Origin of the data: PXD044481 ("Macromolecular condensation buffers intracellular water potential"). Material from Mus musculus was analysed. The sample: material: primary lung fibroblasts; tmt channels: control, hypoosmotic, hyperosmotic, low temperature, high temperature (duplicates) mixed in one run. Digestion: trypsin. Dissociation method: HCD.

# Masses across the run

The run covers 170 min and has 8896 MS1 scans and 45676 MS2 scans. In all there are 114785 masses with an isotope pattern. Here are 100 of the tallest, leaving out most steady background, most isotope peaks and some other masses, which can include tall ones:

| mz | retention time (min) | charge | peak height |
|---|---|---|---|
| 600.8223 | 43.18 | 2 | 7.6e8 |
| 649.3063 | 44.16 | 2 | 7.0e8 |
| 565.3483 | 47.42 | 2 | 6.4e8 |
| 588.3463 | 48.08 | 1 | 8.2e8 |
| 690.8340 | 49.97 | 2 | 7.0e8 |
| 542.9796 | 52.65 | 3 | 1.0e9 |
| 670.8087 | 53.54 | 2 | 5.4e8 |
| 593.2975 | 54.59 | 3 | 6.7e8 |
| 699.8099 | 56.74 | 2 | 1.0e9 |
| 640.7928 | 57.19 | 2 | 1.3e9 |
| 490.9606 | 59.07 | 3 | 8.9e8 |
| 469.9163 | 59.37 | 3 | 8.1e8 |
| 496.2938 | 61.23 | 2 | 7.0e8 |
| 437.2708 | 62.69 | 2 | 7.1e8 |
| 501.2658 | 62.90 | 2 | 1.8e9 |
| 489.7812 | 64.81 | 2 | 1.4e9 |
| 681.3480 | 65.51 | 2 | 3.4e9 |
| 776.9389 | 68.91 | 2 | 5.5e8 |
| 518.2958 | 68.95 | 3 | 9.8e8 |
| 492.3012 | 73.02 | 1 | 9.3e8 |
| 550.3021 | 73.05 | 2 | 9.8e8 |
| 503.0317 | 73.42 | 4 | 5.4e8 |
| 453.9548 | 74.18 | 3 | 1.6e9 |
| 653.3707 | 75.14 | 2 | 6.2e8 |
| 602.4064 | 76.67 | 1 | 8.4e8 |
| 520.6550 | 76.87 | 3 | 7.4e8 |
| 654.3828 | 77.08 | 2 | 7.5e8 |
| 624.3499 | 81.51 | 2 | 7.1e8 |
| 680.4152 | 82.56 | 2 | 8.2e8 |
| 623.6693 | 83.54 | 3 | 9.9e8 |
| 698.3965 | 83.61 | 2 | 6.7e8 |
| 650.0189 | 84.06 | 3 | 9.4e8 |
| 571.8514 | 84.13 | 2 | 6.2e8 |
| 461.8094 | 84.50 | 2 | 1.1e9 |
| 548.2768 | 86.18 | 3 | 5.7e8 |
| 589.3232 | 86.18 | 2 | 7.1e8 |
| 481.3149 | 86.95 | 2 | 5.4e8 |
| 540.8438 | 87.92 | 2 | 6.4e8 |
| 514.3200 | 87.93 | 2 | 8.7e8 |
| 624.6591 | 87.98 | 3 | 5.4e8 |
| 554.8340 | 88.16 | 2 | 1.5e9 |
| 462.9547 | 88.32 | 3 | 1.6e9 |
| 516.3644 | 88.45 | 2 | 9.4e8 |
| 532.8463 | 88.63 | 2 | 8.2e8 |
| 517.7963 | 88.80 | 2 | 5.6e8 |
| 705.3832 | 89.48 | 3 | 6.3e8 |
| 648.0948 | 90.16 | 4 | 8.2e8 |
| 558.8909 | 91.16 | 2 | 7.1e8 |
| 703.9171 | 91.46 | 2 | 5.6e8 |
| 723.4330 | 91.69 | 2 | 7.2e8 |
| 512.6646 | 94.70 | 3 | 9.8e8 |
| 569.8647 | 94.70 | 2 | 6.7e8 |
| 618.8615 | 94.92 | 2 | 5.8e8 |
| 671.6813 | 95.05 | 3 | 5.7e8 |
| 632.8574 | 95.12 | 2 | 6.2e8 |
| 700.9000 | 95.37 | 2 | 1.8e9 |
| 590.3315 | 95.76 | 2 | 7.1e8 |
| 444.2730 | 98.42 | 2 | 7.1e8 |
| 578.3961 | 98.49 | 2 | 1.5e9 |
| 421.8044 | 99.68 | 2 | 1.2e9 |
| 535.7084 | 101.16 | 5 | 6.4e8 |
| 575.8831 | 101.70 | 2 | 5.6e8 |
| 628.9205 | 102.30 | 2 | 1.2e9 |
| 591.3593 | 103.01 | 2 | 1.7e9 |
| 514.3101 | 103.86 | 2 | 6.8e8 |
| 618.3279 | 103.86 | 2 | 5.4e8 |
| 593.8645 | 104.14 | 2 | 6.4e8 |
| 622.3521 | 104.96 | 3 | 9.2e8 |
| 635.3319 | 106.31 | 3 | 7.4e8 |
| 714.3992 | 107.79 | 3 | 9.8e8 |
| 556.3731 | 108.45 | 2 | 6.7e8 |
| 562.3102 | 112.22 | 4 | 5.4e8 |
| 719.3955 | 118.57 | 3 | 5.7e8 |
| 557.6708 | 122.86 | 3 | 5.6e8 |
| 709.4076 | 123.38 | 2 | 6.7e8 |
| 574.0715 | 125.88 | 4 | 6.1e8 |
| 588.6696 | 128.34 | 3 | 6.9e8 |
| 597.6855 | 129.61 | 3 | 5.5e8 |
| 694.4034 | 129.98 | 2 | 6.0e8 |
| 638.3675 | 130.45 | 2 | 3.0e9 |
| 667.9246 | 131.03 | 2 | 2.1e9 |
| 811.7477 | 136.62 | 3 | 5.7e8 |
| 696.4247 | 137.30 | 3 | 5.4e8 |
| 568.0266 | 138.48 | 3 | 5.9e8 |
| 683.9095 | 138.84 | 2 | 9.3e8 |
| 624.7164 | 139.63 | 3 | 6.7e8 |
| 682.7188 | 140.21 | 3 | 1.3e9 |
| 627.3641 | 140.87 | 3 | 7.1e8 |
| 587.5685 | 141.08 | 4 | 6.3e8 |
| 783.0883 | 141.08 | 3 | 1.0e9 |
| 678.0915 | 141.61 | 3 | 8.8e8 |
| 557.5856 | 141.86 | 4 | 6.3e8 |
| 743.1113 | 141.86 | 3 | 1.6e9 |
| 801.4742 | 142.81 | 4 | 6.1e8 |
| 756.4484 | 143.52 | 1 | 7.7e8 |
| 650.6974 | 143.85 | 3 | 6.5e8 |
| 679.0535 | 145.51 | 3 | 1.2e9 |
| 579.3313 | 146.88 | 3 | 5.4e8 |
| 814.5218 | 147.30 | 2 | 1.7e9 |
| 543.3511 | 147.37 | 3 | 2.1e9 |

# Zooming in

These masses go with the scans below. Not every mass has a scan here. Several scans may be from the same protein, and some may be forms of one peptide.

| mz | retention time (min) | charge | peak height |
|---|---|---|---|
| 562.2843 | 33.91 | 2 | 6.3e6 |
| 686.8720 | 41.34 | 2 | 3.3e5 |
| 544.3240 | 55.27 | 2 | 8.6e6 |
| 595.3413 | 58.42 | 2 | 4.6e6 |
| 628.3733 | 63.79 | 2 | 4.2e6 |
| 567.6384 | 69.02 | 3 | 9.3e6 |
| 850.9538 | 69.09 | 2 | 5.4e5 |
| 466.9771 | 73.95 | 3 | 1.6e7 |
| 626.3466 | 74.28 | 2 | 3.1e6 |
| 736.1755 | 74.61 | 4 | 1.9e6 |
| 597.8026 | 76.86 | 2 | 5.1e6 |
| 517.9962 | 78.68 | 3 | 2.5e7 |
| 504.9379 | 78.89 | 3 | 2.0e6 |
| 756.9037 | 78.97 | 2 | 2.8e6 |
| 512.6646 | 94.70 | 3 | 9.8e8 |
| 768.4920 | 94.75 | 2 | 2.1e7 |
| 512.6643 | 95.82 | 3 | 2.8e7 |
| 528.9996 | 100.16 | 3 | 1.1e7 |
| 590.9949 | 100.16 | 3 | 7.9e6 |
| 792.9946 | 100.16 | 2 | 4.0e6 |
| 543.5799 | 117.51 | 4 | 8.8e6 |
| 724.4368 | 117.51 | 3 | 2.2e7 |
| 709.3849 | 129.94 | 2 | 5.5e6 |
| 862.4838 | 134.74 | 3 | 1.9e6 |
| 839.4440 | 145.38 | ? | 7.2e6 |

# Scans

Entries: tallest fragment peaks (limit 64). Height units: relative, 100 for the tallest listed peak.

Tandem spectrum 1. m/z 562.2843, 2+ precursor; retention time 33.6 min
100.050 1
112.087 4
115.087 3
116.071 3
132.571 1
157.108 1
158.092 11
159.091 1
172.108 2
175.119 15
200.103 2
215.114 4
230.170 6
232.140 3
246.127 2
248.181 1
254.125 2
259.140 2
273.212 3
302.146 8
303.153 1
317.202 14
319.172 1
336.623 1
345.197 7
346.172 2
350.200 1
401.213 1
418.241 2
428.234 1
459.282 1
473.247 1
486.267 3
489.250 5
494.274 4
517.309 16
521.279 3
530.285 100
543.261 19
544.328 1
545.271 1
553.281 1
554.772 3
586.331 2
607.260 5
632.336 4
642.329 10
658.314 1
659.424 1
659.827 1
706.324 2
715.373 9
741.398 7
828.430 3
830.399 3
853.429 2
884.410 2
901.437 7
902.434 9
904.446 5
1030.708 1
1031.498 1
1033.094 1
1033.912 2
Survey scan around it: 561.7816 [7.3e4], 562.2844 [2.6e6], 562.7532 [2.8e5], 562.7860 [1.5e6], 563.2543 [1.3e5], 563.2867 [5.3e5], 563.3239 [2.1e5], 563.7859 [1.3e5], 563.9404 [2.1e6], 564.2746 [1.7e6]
Possible identities:
#1 [+229.1629]-DM[+15.9949]DVVSGR, confident
Peak annotations: precursor-CH4SO^2 at 530.285 | b3-CH4SO at 543.261 | y5 at 517.309 | y1 at 175.119 | a1 at 317.202 | y1-NH3 at 158.092 | b4-CH4SO at 642.329 | y7-CH4SO at 715.373 | y3-NH3 at 302.146 | b5-CH4SO at 741.398 | b1 at 345.197 | whole tag at 230.170 | b3 at 607.260 | y2-NH3 at 215.114 | immonium R-NH3 at 112.087 | y6 at 632.336 | y2 at 232.140 | b6-CH4SO at 828.430 | y4 at 418.241 | b4 at 706.324 | y4-NH3 at 401.213 | y3 at 319.172 | y1-H2O at 157.108 | b2-CH4SO at 428.234 | precursor-H2O^2 at 553.281

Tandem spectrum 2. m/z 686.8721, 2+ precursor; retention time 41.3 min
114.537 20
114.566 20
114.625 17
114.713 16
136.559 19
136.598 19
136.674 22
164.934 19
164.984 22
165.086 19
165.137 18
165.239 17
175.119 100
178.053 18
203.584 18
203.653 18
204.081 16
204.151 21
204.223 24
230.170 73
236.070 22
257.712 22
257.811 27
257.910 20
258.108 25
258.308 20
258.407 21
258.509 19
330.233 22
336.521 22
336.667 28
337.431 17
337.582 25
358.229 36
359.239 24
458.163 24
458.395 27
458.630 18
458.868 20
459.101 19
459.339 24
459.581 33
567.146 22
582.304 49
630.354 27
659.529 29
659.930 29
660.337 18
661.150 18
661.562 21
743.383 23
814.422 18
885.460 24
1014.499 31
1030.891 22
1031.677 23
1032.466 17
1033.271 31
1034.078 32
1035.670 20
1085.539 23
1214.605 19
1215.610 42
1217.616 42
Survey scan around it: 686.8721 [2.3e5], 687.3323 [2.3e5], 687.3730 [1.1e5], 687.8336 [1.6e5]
Possible identities:
#1 [+229.1629]-QQQEAAEAIR, confident
Peak annotations: y1 at 175.119 | whole tag at 230.170 | b1 at 358.229 | b7 at 1014.499 | y6 at 630.354 | b6 at 885.460 | y3 at 359.239 | b4 at 743.383 | b8 at 1085.539 | a1 at 330.233 | b5 at 814.422

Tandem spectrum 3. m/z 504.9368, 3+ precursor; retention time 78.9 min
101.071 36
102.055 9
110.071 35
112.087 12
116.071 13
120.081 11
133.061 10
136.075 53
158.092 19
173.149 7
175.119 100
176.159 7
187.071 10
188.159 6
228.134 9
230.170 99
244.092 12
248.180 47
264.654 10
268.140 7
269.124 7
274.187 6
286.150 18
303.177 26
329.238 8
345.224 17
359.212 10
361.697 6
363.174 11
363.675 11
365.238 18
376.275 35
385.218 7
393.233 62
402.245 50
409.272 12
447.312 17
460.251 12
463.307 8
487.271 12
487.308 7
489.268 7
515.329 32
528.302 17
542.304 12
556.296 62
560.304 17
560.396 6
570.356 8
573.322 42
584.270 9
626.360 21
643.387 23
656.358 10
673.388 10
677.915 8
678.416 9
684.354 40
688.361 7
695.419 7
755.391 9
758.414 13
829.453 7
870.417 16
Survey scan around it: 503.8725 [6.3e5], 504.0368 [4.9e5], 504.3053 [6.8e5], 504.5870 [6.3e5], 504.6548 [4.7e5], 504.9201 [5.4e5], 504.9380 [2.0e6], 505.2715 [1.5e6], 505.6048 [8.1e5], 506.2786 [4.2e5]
Possible identities:
#1 [+229.1629]-YYQADQLVQR, confident
Peak annotations: y1 at 175.119 | whole tag at 230.170 | b2 at 556.296 | b1 at 393.233 | immonium Y at 136.075 | y3 at 402.245 | b3 at 684.354 | immonium Q at 101.071 | y4 at 515.329 | y2 at 303.177 | y5 at 643.387 | y5-NH3 at 626.360 | y1-NH3 at 158.092 | a1 at 365.238 | y2-NH3 at 286.150 | a2 at 528.302 | b5 at 870.417 | y6 at 758.414 | internal DQ at 244.092 | immonium R-NH3 at 112.087 | a3 at 656.358 | internal AD at 187.071 | internal VQ at 228.134 | b4 at 755.391 | y3-NH3 at 385.218 | y7 at 829.453

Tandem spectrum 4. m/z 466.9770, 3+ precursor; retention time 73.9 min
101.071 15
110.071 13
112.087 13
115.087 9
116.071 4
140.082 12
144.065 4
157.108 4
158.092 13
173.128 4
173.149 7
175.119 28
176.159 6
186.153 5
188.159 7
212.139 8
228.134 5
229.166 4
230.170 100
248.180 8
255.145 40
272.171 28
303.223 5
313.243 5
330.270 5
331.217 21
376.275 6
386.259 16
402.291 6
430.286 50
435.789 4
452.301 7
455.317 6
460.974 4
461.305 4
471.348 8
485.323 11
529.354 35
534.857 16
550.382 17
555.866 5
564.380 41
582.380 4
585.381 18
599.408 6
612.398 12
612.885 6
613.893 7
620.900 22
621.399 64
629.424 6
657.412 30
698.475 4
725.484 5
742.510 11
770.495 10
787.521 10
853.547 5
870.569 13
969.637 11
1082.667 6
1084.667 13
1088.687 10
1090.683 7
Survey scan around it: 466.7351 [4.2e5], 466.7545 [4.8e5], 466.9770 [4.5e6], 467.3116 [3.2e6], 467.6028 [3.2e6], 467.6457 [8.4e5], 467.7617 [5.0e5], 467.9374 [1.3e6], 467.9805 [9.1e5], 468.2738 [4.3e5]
Possible identities:
#1 [+229.1629]-TVVQLK[+229.1629]PR, confident
Peak annotations: whole tag at 230.170 | b2 at 430.286 | b6^2 at 564.380 | y2-NH3 at 255.145 | b3 at 529.354 | b4 at 657.412 | y2 at 272.171 | y1 at 175.119 | b1 at 331.217 | y7^2 at 534.857 | immonium Q at 101.071 | immonium R-NH3 at 112.087 | y5 at 870.569 | y1-NH3 at 158.092 | y3-NH3 at 612.398 | y6 at 969.637 | y4 at 742.510 | y6^2 at 485.323 | b5 at 770.495 | internal LK[+229.1629] at 471.348 | y3 at 629.424 | internal QLK[+229.1629] at 599.408 | a2 at 402.291 | internal K[+229.1629]P at 455.317 | a1 at 303.223 | b6-NH3^2 at 555.866 | internal VQ at 228.134 | y4-NH3 at 725.484 | y5-NH3 at 853.547 | y1-H2O at 157.108 | y5^2 at 435.789 | internal VQLK[+229.1629] at 698.475 | precursor-NH3^3 at 461.305 | precursor-H2O^3 at 460.974

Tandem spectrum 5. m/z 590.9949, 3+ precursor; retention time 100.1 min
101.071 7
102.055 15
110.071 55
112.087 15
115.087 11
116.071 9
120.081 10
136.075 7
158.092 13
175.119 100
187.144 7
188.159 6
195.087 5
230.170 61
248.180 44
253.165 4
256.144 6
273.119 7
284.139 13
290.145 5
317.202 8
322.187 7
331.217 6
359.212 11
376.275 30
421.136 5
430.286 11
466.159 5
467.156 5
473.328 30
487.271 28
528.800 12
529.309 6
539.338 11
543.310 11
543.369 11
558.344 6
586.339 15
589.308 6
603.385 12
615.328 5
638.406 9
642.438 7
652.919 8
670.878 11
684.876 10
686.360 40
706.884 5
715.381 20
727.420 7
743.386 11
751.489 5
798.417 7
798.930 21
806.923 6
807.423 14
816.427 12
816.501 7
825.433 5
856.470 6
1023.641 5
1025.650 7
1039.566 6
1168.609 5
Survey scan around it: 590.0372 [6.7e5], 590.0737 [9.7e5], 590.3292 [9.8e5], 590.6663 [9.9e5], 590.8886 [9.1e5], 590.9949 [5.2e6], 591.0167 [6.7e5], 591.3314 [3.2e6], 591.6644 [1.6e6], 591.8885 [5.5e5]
Possible identities:
#1 [+229.1629]-EQVETLRPWIDR, confident
Peak annotations: y1 at 175.119 | whole tag at 230.170 | y5 at 686.360 | b2 at 487.271 | b11^2 at 798.930 | b4 at 715.381 | immonium E at 102.055 | b3 at 586.339 | immonium R-NH3 at 112.087 | y1-NH3 at 158.092 | internal PW at 284.139 | b5 at 816.427 | y8^2 at 528.800 | b1 at 359.212 | b7^2 at 543.310 | b9^2 at 684.876 | immonium Q at 101.071 | b5-H2O at 798.417 | y2-NH3 at 273.119 | internal PW-CO at 256.144 | y4 at 589.308 | y8-NH3 at 1039.566 | a3 at 558.344 | a1 at 331.217 | y6-NH3 at 825.433 | y11^2 at 706.884 | y9-NH3 at 1168.609 | y2 at 290.145

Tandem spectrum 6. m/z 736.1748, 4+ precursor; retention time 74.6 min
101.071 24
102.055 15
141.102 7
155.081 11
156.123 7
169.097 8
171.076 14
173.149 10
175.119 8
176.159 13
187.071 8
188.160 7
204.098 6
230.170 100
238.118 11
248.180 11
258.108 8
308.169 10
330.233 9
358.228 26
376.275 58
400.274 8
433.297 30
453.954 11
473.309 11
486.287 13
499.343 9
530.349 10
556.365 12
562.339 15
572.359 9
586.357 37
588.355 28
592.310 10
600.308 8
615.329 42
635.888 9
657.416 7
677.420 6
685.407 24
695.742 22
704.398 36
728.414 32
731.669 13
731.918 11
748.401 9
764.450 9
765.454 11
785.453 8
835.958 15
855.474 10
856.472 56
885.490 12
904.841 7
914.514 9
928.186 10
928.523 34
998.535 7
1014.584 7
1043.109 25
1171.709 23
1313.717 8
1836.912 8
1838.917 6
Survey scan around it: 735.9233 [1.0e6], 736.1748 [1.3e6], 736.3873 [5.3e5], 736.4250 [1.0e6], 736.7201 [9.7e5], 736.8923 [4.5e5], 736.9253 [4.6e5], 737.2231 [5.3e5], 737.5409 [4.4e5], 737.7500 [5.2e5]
Possible identities:
#1 [+229.1629]-QQELQPSGESK[+229.1629]VPEK[+229.1629]PDK[+229.1629] with an M+1 precursor, confident
Peak annotations: whole tag at 230.170 | y1 at 376.275 | b5 at 856.472 | b3 at 615.329 | y6^2 at 586.357 | b4 at 728.414 | y3 at 588.355 | b1 at 358.228 | y13^2 at 1043.109 | immonium Q at 101.071 | y6 at 1171.709 | y13^3 at 695.742 | b11^2 at 835.958 | immonium E at 102.055 | precursor-NH3^4 at 731.669 | b2 at 486.287 | b12^2 at 885.490 | y4^2 at 473.309 | precursor-NH3^4+i at 731.918 | y9^3 at 572.359 | a1 at 330.233 | y7^2 at 635.888 | internal QE at 258.108 | internal GE at 187.071 | b14^2 at 998.535

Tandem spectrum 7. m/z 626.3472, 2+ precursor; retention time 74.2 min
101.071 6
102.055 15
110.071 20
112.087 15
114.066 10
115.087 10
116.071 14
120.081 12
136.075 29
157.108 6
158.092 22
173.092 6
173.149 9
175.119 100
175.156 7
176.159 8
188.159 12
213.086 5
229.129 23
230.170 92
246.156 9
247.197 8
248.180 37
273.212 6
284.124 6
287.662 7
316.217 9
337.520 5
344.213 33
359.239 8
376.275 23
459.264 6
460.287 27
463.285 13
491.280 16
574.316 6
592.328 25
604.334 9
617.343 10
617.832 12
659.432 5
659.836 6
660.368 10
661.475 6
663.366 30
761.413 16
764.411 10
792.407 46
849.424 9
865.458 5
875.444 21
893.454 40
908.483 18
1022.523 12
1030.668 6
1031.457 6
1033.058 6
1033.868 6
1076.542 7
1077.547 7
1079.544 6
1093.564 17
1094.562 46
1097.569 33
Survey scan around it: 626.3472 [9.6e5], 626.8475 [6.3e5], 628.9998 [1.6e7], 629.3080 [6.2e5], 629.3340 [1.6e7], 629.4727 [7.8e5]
Possible identities:
#1 [+229.1629]-NFTAETIAR, confident
Peak annotations: y1 at 175.119 | whole tag at 230.170 | b5 at 792.407 | b6 at 893.454 | b1 at 344.213 | b4 at 663.366 | y4 at 460.287 | b3 at 592.328 | y2-NH3 at 229.129 | y1-NH3 at 158.092 | b6-H2O at 875.444 | y8 at 908.483 | b2 at 491.280 | y7 at 761.413 | immonium E at 102.055 | immonium R-NH3 at 112.087 | a2 at 463.285 | precursor-NH3^2 at 617.832 | immonium F at 120.081 | y6 at 660.368 | precursor-H2O^2 at 617.343 | a5 at 764.411 | y2 at 246.156 | a1 at 316.217 | y3 at 359.239 | internal TA at 173.092 | y1-H2O at 157.108 | b3-H2O at 574.316 | a6 at 865.458

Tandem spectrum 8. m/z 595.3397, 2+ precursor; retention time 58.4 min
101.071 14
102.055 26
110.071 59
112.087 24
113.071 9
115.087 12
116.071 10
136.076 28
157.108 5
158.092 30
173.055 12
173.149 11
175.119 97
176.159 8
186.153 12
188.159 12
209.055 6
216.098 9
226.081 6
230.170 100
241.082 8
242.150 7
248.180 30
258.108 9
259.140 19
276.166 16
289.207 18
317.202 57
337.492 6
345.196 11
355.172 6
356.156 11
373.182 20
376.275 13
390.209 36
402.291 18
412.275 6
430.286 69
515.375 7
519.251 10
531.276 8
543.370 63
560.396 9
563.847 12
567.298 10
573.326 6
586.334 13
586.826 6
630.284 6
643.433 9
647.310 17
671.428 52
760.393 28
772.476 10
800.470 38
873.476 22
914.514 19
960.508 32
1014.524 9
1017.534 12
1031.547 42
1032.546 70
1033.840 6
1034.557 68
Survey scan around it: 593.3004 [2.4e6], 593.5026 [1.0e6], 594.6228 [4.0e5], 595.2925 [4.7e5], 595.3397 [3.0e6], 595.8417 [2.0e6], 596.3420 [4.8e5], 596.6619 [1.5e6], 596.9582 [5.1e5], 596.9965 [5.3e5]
Possible identities:
#1 [+229.1629]-SILQENTR, confident
Peak annotations: whole tag at 230.170 | y1 at 175.119 | b2 at 430.286 | b3 at 543.370 | b1 at 317.202 | b4 at 671.428 | b5 at 800.470 | y3 at 390.209 | y1-NH3 at 158.092 | y6 at 760.393 | immonium E at 102.055 | immonium R-NH3 at 112.087 | y7 at 873.476 | y3-NH3 at 373.182 | y2-NH3 at 259.140 | b6 at 914.514 | a2 at 402.291 | a1 at 289.207 | y5 at 647.310 | y2 at 276.166 | immonium Q at 101.071 | precursor-H2O^2 at 586.334 | y4 at 519.251 | a5 at 772.476 | a4 at 643.433 | internal QE at 258.108 | internal NT at 216.098 | internal LQ at 242.150 | a3 at 515.375 | precursor-NH3^2 at 586.826 | y5-NH3 at 630.284 | b2-H2O at 412.275 | y1-H2O at 157.108

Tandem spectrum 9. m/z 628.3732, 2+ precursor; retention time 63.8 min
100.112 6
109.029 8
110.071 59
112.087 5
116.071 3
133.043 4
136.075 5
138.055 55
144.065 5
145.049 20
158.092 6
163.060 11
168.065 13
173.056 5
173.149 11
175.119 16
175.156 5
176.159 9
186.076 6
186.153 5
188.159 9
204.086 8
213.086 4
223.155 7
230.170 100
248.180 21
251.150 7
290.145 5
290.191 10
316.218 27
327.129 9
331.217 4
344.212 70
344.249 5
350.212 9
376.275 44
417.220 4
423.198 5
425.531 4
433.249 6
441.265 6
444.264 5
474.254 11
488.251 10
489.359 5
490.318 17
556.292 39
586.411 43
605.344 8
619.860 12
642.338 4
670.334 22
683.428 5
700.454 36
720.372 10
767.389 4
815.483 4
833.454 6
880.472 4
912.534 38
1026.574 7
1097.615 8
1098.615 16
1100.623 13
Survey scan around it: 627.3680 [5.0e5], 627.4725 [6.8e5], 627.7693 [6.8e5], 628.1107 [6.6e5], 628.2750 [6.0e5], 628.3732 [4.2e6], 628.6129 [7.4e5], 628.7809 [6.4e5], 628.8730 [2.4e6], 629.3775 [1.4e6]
Possible identities:
#1 [+229.1629]-NPDNPLK[+229.1629], confident
Peak annotations: whole tag at 230.170 | b1 at 344.212 | y1 at 376.275 | y3 at 586.411 | b3 at 556.292 | y6 at 912.534 | y4 at 700.454 | a1 at 316.218 | b4 at 670.334 | precursor-NH3^2 at 619.860 | internal PDN at 327.129 | b2 at 441.265 | y2 at 489.359 | y4-NH3 at 683.428 | y5 at 815.483 | b6 at 880.472 | a4 at 642.338 | b5 at 767.389

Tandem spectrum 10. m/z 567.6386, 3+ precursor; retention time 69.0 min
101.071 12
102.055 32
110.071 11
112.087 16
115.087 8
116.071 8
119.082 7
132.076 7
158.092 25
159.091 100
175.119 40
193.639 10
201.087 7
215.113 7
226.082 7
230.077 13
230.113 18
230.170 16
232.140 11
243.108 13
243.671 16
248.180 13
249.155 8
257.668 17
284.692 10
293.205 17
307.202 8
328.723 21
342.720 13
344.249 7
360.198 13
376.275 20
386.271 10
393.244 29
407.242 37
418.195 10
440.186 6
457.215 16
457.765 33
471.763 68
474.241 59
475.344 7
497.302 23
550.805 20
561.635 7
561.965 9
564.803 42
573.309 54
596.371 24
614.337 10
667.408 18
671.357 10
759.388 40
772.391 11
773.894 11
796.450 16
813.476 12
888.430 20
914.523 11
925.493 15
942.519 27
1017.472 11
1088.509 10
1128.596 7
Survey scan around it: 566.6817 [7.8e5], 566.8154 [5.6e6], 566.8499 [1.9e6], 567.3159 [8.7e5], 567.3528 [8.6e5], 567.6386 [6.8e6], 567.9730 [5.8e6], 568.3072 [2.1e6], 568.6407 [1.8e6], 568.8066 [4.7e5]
Possible identities:
#1 [+229.1629]-RQVAEEWVNQGR, confident
Peak annotations: immonium W at 159.091 | b6^2 at 471.763 | y4 at 474.241 | y5 at 573.309 | b7^2 at 564.803 | y1 at 175.119 | y6 at 759.388 | b5^2 at 407.242 | immonium E at 102.055 | b6 at 942.519 | y1-NH3 at 158.092 | b3-NH3 at 596.371 | b2-NH3 at 497.302 | y7 at 888.430 | b4-NH3 at 667.408 | b2^2 at 257.668 | whole tag at 230.170 | immonium R-NH3 at 112.087 | b5-NH3 at 796.450 | y4-NH3 at 457.215 | b6-NH3 at 925.493 | b4^2 at 342.720 | internal NQ at 243.108 | y3 at 360.198 | immonium Q at 101.071 | b5 at 813.476 | y2 at 232.140 | y8 at 1017.472 | a6 at 914.523 | b1^2 at 193.639 | b8^2 at 614.337 | b9^2 at 671.357 | y9 at 1088.509 | b1 at 386.271 | precursor-NH3^3 at 561.965 | b3^2 at 307.202 | b2-NH3^2 at 249.155 | b7 at 1128.596 | internal AE at 201.087 | precursor-H2O^3 at 561.635 | y2-NH3 at 215.113

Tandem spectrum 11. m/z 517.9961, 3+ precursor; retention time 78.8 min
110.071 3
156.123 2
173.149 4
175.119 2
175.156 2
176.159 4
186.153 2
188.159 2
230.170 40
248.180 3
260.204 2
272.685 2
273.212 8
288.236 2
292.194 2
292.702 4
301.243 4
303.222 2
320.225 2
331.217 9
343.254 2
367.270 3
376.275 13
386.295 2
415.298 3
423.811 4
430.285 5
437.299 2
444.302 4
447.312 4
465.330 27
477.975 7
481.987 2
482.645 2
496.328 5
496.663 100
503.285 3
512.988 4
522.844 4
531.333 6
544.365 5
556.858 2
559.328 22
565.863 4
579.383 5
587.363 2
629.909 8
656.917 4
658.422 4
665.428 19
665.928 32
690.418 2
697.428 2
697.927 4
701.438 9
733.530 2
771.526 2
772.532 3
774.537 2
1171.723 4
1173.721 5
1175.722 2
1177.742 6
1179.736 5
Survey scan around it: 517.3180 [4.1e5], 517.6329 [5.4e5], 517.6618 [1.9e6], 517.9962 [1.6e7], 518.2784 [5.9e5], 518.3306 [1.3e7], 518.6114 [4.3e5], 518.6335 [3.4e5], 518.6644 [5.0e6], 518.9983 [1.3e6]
Possible identities:
#1 [+229.1629]-TLDM[+15.9949]IK[+229.1629]K[+229.1629], probable
Peak annotations: precursor-CH4SO^3 at 496.663 | whole tag at 230.170 | b3 at 559.328 | y1 at 376.275 | b1 at 331.217 | a3 at 531.333 | y3^2 at 423.811 | b2 at 444.302 | y2^2 at 367.270 | y3-NH3^2 at 415.298 | a1 at 303.222 | y2 at 733.530

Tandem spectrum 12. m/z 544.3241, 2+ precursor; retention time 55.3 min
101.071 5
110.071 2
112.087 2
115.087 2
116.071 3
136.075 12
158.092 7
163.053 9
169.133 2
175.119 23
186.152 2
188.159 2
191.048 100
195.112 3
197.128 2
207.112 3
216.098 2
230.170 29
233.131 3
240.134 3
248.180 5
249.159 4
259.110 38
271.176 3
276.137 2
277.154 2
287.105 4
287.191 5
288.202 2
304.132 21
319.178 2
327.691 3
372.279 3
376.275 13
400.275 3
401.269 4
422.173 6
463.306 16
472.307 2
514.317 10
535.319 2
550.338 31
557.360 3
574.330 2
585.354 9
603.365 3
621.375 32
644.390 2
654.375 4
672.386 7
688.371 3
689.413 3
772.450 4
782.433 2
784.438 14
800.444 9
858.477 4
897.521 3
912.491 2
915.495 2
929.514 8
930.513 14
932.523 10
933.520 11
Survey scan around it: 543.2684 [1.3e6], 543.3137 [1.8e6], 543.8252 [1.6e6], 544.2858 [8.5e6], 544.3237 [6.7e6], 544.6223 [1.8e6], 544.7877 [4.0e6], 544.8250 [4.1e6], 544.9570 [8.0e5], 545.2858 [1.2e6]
Possible identities:
#1 [+229.1629]-GLNASQIR, confident
Peak annotations: whole tag at 230.170 | y1 at 175.119 | b3 at 514.317 | b6 at 800.444 | b4 at 585.354 | b5 at 672.386 | y1-NH3 at 158.092 | immonium Q at 101.071 | b1 at 287.191 | b5-H2O at 654.375 | a6 at 772.450 | b2 at 400.275 | y6 at 688.371 | a4 at 557.360 | a2 at 372.279 | y2-NH3 at 271.176 | immonium R-NH3 at 112.087 | y2 at 288.202 | a5 at 644.390 | b6-H2O at 782.433 | y5 at 574.330 | precursor-H2O^2 at 535.319

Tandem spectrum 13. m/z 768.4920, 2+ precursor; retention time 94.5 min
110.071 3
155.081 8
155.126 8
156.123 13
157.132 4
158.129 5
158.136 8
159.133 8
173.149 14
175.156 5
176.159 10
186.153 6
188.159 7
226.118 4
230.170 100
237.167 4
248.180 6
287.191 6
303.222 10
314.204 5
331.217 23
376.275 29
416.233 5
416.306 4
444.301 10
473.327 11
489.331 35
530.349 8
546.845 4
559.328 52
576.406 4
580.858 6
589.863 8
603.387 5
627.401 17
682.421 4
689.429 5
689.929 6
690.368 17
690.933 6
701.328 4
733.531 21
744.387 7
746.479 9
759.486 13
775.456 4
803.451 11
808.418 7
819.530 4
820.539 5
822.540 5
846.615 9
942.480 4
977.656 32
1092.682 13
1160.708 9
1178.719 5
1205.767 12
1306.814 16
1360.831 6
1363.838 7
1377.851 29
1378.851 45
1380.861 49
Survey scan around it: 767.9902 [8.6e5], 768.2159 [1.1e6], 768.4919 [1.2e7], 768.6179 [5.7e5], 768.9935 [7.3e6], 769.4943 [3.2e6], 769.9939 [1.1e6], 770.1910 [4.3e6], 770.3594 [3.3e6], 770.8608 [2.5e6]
Against scan 11, this peptide measures about 16.00 Da lighter. Shared peaks include that scan's b1, b2, b3, y1 and y2.
Possible identities:
#1 [+229.1629]-TLDMIK[+229.1629]K[+229.1629], confident
Peak annotations: whole tag at 230.170 | b3 at 559.328 | y4^2 at 489.331 | y4 at 977.656 | y1 at 376.275 | b1 at 331.217 | y2 at 733.531 | b4 at 690.368 | precursor-H2O^2 at 759.486 | y5 at 1092.682 | y6 at 1205.767 | b5 at 803.451 | b2 at 444.301 | a1 at 303.222 | b6 at 1160.708 | y3 at 846.615 | b6^2 at 580.858 | y6^2 at 603.387 | y5^2 at 546.845 | a2 at 416.306 | a5 at 775.456

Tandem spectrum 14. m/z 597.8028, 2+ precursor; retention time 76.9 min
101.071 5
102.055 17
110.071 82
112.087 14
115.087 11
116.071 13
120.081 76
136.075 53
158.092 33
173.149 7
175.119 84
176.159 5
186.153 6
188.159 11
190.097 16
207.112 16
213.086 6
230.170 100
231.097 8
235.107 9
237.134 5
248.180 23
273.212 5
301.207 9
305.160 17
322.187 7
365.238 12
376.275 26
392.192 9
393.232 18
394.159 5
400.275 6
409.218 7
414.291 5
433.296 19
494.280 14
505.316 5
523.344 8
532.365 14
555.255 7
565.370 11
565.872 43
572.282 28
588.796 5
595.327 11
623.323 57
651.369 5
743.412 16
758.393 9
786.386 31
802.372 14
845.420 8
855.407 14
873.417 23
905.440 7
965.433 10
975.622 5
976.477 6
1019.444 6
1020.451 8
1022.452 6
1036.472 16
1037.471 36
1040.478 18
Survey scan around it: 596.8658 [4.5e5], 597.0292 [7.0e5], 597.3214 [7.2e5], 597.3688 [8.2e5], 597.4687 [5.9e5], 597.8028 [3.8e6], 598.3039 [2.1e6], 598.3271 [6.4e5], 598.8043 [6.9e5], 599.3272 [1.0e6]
Possible identities:
#1 [+229.1629]-YTEYSFR, confident
Peak annotations: whole tag at 230.170 | y1 at 175.119 | immonium F at 120.081 | b3 at 623.323 | immonium Y at 136.075 | y1-NH3 at 158.092 | b4 at 786.386 | y4 at 572.282 | b5 at 873.417 | b1 at 393.232 | immonium E at 102.055 | y2-NH3 at 305.160 | internal SF-CO at 207.112 | b5-H2O at 855.407 | y6 at 802.372 | b2 at 494.280 | immonium R-NH3 at 112.087 | a1 at 365.238 | a3 at 595.327 | a4 at 758.393 | internal SF at 235.107 | y3-NH3 at 392.192 | internal TE at 231.097 | a5 at 845.420 | y4-NH3 at 555.255 | y3 at 409.218 | y2 at 322.187 | internal TE-H2O at 213.086 | precursor-H2O^2 at 588.796 | internal TEY at 394.159

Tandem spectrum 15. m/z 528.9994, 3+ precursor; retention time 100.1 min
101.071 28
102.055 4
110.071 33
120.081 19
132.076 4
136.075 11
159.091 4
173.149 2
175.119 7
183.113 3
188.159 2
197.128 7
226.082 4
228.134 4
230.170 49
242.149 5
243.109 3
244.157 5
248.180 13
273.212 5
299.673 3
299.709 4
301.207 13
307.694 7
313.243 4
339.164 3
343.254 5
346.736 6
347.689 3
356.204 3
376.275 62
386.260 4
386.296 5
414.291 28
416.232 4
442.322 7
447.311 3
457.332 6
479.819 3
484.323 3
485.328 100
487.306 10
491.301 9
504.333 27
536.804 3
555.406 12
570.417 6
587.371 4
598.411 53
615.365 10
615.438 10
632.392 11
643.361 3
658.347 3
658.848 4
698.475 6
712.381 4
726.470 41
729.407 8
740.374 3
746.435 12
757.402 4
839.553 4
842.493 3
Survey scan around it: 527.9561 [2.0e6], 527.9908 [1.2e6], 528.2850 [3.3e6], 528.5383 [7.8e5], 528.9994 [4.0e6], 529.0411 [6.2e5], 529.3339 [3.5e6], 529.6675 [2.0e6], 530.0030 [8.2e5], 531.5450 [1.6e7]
Possible identities:
#1 [+229.1629]-ALALQLNQQK[+229.1629], confident
Peak annotations: b3 at 485.328 | y1 at 376.275 | b4 at 598.411 | whole tag at 230.170 | b5 at 726.470 | b2 at 414.291 | immonium Q at 101.071 | y2 at 504.333 | b1 at 301.207 | y4 at 746.435 | y3 at 632.392 | y3-NH3 at 615.365 | y2-NH3 at 487.306 | y4-NH3 at 729.407 | a5 at 698.475 | a3 at 457.332 | a4 at 570.417 | a1 at 273.212 | y2-NH3^2 at 244.157 | a2 at 386.296 | internal LQ at 242.149 | b6 at 839.553 | internal LN at 228.134 | internal NQ at 243.109 | y5-NH3 at 842.493

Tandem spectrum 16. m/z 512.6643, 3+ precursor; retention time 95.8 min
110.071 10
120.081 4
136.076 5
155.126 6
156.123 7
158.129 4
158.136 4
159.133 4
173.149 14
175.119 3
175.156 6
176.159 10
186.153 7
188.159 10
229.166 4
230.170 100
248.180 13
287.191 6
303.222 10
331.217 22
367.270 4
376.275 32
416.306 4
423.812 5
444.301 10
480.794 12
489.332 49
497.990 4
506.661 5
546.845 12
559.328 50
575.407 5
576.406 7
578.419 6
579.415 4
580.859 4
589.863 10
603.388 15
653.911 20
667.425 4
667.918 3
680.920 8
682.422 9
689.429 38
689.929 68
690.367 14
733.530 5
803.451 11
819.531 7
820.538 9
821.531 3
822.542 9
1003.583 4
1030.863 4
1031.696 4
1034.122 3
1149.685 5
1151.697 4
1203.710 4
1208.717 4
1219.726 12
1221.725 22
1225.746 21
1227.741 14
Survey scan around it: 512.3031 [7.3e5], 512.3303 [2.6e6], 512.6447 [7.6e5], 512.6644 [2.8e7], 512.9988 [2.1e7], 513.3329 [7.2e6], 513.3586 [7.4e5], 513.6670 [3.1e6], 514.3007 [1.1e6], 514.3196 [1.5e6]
The same neutral mass as scan 13, in a different charge state. The peaks in common include scan 13's b4, b5, b6^2, y1, y2, y4^2, y5^2 and y6^2.
Possible identities:
#1 [+229.1629]-TLDMIK[+229.1629]K[+229.1629], confident
Peak annotations: whole tag at 230.170 | b3 at 559.328 | y4^2 at 489.332 | y1 at 376.275 | b1 at 331.217 | y6^2 at 603.388 | b4 at 690.367 | y5^2 at 546.845 | b5 at 803.451 | a1 at 303.222 | b2 at 444.301 | y3^2 at 423.812 | y2 at 733.530 | precursor-H2O^3 at 506.661 | y2^2 at 367.270 | b6^2 at 580.859 | a2 at 416.306

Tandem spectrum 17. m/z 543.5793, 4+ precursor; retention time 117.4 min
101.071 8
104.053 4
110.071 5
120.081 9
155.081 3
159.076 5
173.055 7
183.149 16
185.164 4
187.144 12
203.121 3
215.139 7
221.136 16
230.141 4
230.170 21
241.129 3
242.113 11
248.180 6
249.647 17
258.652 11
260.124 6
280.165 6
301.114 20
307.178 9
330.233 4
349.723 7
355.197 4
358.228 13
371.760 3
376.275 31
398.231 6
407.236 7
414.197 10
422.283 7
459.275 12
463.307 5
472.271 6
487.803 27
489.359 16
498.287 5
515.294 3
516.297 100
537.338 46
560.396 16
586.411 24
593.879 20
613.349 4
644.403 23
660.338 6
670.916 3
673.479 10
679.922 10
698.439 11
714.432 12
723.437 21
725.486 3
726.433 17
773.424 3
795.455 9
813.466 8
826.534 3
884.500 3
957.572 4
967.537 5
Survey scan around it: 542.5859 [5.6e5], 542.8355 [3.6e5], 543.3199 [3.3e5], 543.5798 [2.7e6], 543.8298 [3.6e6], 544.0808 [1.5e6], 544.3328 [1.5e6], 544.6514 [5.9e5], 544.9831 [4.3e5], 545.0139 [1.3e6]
Possible identities:
#1 [+229.1629]-QTGPISATLVMTRPIK[+229.1629], confident
Peak annotations: b3 at 516.297 | y7^2 at 537.338 | y1 at 376.275 | y6^2 at 487.803 | y3 at 586.411 | y9^2 at 644.403 | y11^2 at 723.437 | whole tag at 230.170 | y8^2 at 593.879 | b5 at 726.433 | y2 at 489.359 | b1 at 358.228 | y11-H2O^2 at 714.432 | internal TL-CO at 187.144 | b2 at 459.275 | internal SAT-H2O at 242.113 | a5 at 698.439 | y10^2 at 679.922 | b6-H2O at 795.455 | b6 at 813.466 | immonium Q at 101.071 | internal TL at 215.139 | y5^2 at 422.283 | internal SAT at 260.124 | b3-H2O at 498.287 | internal TG at 159.076 | b8-H2O at 967.537 | immonium M at 104.053 | internal GPIS at 355.197 | b4 at 613.349 | y6-NH3 at 957.572 | a1 at 330.233 | y5-NH3 at 826.534 | y10-H2O^2 at 670.916 | internal GP at 155.081 | y4-NH3 at 725.486 | y4^2 at 371.760 | b7 at 884.500

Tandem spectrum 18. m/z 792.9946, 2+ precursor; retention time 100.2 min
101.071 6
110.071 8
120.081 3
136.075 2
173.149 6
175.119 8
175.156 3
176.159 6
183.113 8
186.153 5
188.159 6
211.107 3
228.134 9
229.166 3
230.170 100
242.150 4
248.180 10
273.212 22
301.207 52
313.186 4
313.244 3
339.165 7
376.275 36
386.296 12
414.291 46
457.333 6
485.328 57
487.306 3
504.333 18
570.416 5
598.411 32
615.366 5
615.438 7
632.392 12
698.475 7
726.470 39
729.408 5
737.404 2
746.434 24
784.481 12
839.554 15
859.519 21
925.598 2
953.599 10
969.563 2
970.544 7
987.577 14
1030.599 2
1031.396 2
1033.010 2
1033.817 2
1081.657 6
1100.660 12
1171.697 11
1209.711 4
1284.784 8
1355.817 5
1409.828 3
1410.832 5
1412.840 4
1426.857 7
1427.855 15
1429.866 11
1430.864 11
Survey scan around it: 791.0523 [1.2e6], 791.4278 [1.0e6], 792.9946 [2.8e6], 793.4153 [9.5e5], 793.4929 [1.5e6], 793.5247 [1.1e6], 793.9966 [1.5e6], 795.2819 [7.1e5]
Same neutral mass as scan 15, in a different charge state and at about the same time. Shared peaks include that scan's b3, b4, b5, b6, y1, y2, y3 and y4.
Possible identities:
#1 [+229.1629]-ALALQLNQQK[+229.1629], confident
Peak annotations: whole tag at 230.170 | b3 at 485.328 | b1 at 301.207 | b2 at 414.291 | b5 at 726.470 | y1 at 376.275 | b4 at 598.411 | y4 at 746.434 | a1 at 273.212 | y5 at 859.519 | y2 at 504.333 | b6 at 839.554 | y6 at 987.577 | precursor-NH3^2 at 784.481 | y3 at 632.392 | y7 at 1100.660 | a2 at 386.296 | y8 at 1171.697 | b7 at 953.599 | internal LN at 228.134 | y9 at 1284.784 | y6-NH3 at 970.544 | a5 at 698.475 | a3 at 457.333 | immonium Q at 101.071 | b8 at 1081.657 | y3-NH3 at 615.366 | a4 at 570.416 | y4-NH3 at 729.408 | internal LQ at 242.150 | internal ALQ at 313.186 | b9 at 1209.711 | y2-NH3 at 487.306 | a7 at 925.598

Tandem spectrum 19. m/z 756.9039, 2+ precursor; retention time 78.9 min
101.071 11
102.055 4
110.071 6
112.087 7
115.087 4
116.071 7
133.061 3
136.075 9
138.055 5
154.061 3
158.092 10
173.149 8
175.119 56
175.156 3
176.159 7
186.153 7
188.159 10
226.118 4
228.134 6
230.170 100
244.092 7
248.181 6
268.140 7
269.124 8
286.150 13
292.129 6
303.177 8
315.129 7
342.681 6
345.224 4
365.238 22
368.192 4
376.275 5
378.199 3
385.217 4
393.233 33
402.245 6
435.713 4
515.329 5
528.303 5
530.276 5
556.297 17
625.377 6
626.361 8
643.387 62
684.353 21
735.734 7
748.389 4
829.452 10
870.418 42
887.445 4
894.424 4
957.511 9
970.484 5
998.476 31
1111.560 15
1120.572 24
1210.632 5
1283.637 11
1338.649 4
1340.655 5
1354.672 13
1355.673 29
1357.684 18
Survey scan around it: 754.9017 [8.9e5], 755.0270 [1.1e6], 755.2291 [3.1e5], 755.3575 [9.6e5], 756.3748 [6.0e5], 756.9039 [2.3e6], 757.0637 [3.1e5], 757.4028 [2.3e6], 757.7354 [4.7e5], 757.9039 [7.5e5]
Same neutral mass as scan 3, in a different charge state and at about the same time. The peaks in common include that scan's b3, b5, y1, y2, y3, y4, y5 and y7.
Possible identities:
#1 [+229.1629]-YYQADQLVQR, confident
Peak annotations: whole tag at 230.170 | y5 at 643.387 | y1 at 175.119 | b5 at 870.418 | b1 at 393.233 | b6 at 998.476 | y9 at 1120.572 | a1 at 365.238 | b3 at 684.353 | b2 at 556.297 | b7 at 1111.560 | y2-NH3 at 286.150 | immonium Q at 101.071 | y7 at 829.452 | y1-NH3 at 158.092 | y8 at 957.511 | immonium Y at 136.075 | y5-NH3 at 626.361 | y2 at 303.177 | immonium R-NH3 at 112.087 | internal QAD at 315.129 | internal DQ at 244.092 | y3 at 402.245 | internal VQ at 228.134 | internal YQ at 292.129 | a2 at 528.303 | b8 at 1210.632 | a6 at 970.484 | y4 at 515.329 | y3-NH3 at 385.217 | precursor-NH3^2 at 748.389

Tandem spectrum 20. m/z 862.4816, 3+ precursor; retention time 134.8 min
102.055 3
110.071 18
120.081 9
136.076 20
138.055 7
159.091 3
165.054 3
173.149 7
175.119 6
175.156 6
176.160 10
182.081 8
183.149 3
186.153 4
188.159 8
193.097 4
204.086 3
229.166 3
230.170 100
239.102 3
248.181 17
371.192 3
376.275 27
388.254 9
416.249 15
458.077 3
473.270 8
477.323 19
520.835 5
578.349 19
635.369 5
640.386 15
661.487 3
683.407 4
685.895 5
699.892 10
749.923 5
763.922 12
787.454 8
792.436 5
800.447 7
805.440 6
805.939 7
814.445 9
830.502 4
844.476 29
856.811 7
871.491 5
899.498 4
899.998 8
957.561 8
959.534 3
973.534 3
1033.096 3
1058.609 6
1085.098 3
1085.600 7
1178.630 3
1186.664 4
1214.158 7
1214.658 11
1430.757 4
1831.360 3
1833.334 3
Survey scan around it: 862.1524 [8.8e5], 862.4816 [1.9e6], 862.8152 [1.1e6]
Possible identities:
#1 [+229.1629]-WGPLK[+229.1629]DNEQTIGFYTK[+229.1629] with an M+1 precursor, confident
Peak annotations: whole tag at 230.170 | y5 at 844.476 | y1 at 376.275 | immonium Y at 136.076 | y2 at 477.323 | b6^2 at 578.349 | b1 at 416.249 | y3 at 640.386 | b9^2 at 763.922 | b8^2 at 699.892 | b10^2 at 814.445 | a1 at 388.254 | immonium F at 120.081 | y6 at 957.561 | y4 at 787.454 | b12^2+i at 899.998 | b2 at 473.270 | b10-NH3^2 at 805.939 | y15^2+i at 1085.600 | y7 at 1058.609 | b10-H2O^2 at 805.440 | b5^2 at 520.835 | b7^2 at 635.369 | b4 at 683.407 | y8 at 1186.664 | b12^2 at 899.498 | immonium E at 102.055 | y15^2 at 1085.098 | immonium W at 159.091

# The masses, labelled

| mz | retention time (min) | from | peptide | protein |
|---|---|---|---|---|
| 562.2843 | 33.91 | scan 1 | [+229.1629]-DM[+15.9949]DVVSGR | Fbln5 |
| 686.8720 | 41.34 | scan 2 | [+229.1629]-QQQEAAEAIR | Dst |
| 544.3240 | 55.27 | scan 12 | [+229.1629]-GLNASQIR | Hsp90b1 |
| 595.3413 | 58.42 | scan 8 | [+229.1629]-SILQENTR | Dst |
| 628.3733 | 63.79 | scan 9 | [+229.1629]-NPDNPLK[+229.1629] | Dst |
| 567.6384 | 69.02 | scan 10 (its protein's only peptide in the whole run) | [+229.1629]-RQVAEEWVNQGR | Npl (rests on one peptide) |
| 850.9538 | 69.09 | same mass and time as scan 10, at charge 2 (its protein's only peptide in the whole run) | [+229.1629]-RQVAEEWVNQGR | Npl (rests on one peptide) |
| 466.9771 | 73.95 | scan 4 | [+229.1629]-TVVQLK[+229.1629]PR | Dst |
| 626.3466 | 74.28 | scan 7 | [+229.1629]-NFTAETIAR | Snx21 |
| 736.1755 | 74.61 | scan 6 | [+229.1629]-QQELQPSGESK[+229.1629]VPEK[+229.1629]PDK[+229.1629] with an M+1 precursor | Dst |
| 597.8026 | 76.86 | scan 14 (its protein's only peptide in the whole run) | [+229.1629]-YTEYSFR | Neo1 (rests on one peptide) |
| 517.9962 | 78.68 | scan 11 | [+229.1629]-TLDM[+15.9949]IK[+229.1629]K[+229.1629] | Hsp90b1 |
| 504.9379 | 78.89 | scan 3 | [+229.1629]-YYQADQLVQR | Dst |
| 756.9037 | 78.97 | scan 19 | [+229.1629]-YYQADQLVQR | Dst |
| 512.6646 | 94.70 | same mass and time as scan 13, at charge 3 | [+229.1629]-TLDMIK[+229.1629]K[+229.1629] | Hsp90b1 |
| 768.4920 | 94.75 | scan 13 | [+229.1629]-TLDMIK[+229.1629]K[+229.1629] | Hsp90b1 |
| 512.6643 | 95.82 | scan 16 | [+229.1629]-TLDMIK[+229.1629]K[+229.1629] | Hsp90b1 |
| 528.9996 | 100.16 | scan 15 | [+229.1629]-ALALQLNQQK[+229.1629] | Dst |
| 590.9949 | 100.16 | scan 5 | [+229.1629]-EQVETLRPWIDR | Dst |
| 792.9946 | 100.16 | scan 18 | [+229.1629]-ALALQLNQQK[+229.1629] | Dst |
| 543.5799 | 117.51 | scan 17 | [+229.1629]-QTGPISATLVMTRPIK[+229.1629] | Fbln5 |
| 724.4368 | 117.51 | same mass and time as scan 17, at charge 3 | [+229.1629]-QTGPISATLVMTRPIK[+229.1629] | Fbln5 |
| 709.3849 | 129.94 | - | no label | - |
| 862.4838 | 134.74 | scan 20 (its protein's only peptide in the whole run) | [+229.1629]-WGPLK[+229.1629]DNEQTIGFYTK[+229.1629] with an M+1 precursor | Map3k5 (rests on one peptide) |
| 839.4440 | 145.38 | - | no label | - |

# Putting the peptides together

- Scans 1 and 17: 2 peptides of Fibulin-5 (Fbln5, Q9WVH9). These scans cover residues 352-359 and 396-411 of its 448 residues.
- Scans 2, 3, 4, 5, 6, 8, 9, 15, 18 and 19: 8 peptides of Dystonin (Dst, Q91ZU6). These scans cover residues 456-465, 872-886, 1325-1334, 1534-1551, 1725-1732, 4893-4904 and 6018-6027 of its 7393 residues.
- Scans 11, 12, 13 and 16: 2 peptides of Endoplasmin (Hsp90b1, P08113). These scans cover residues 60-67 and 468-474 of its 802 residues.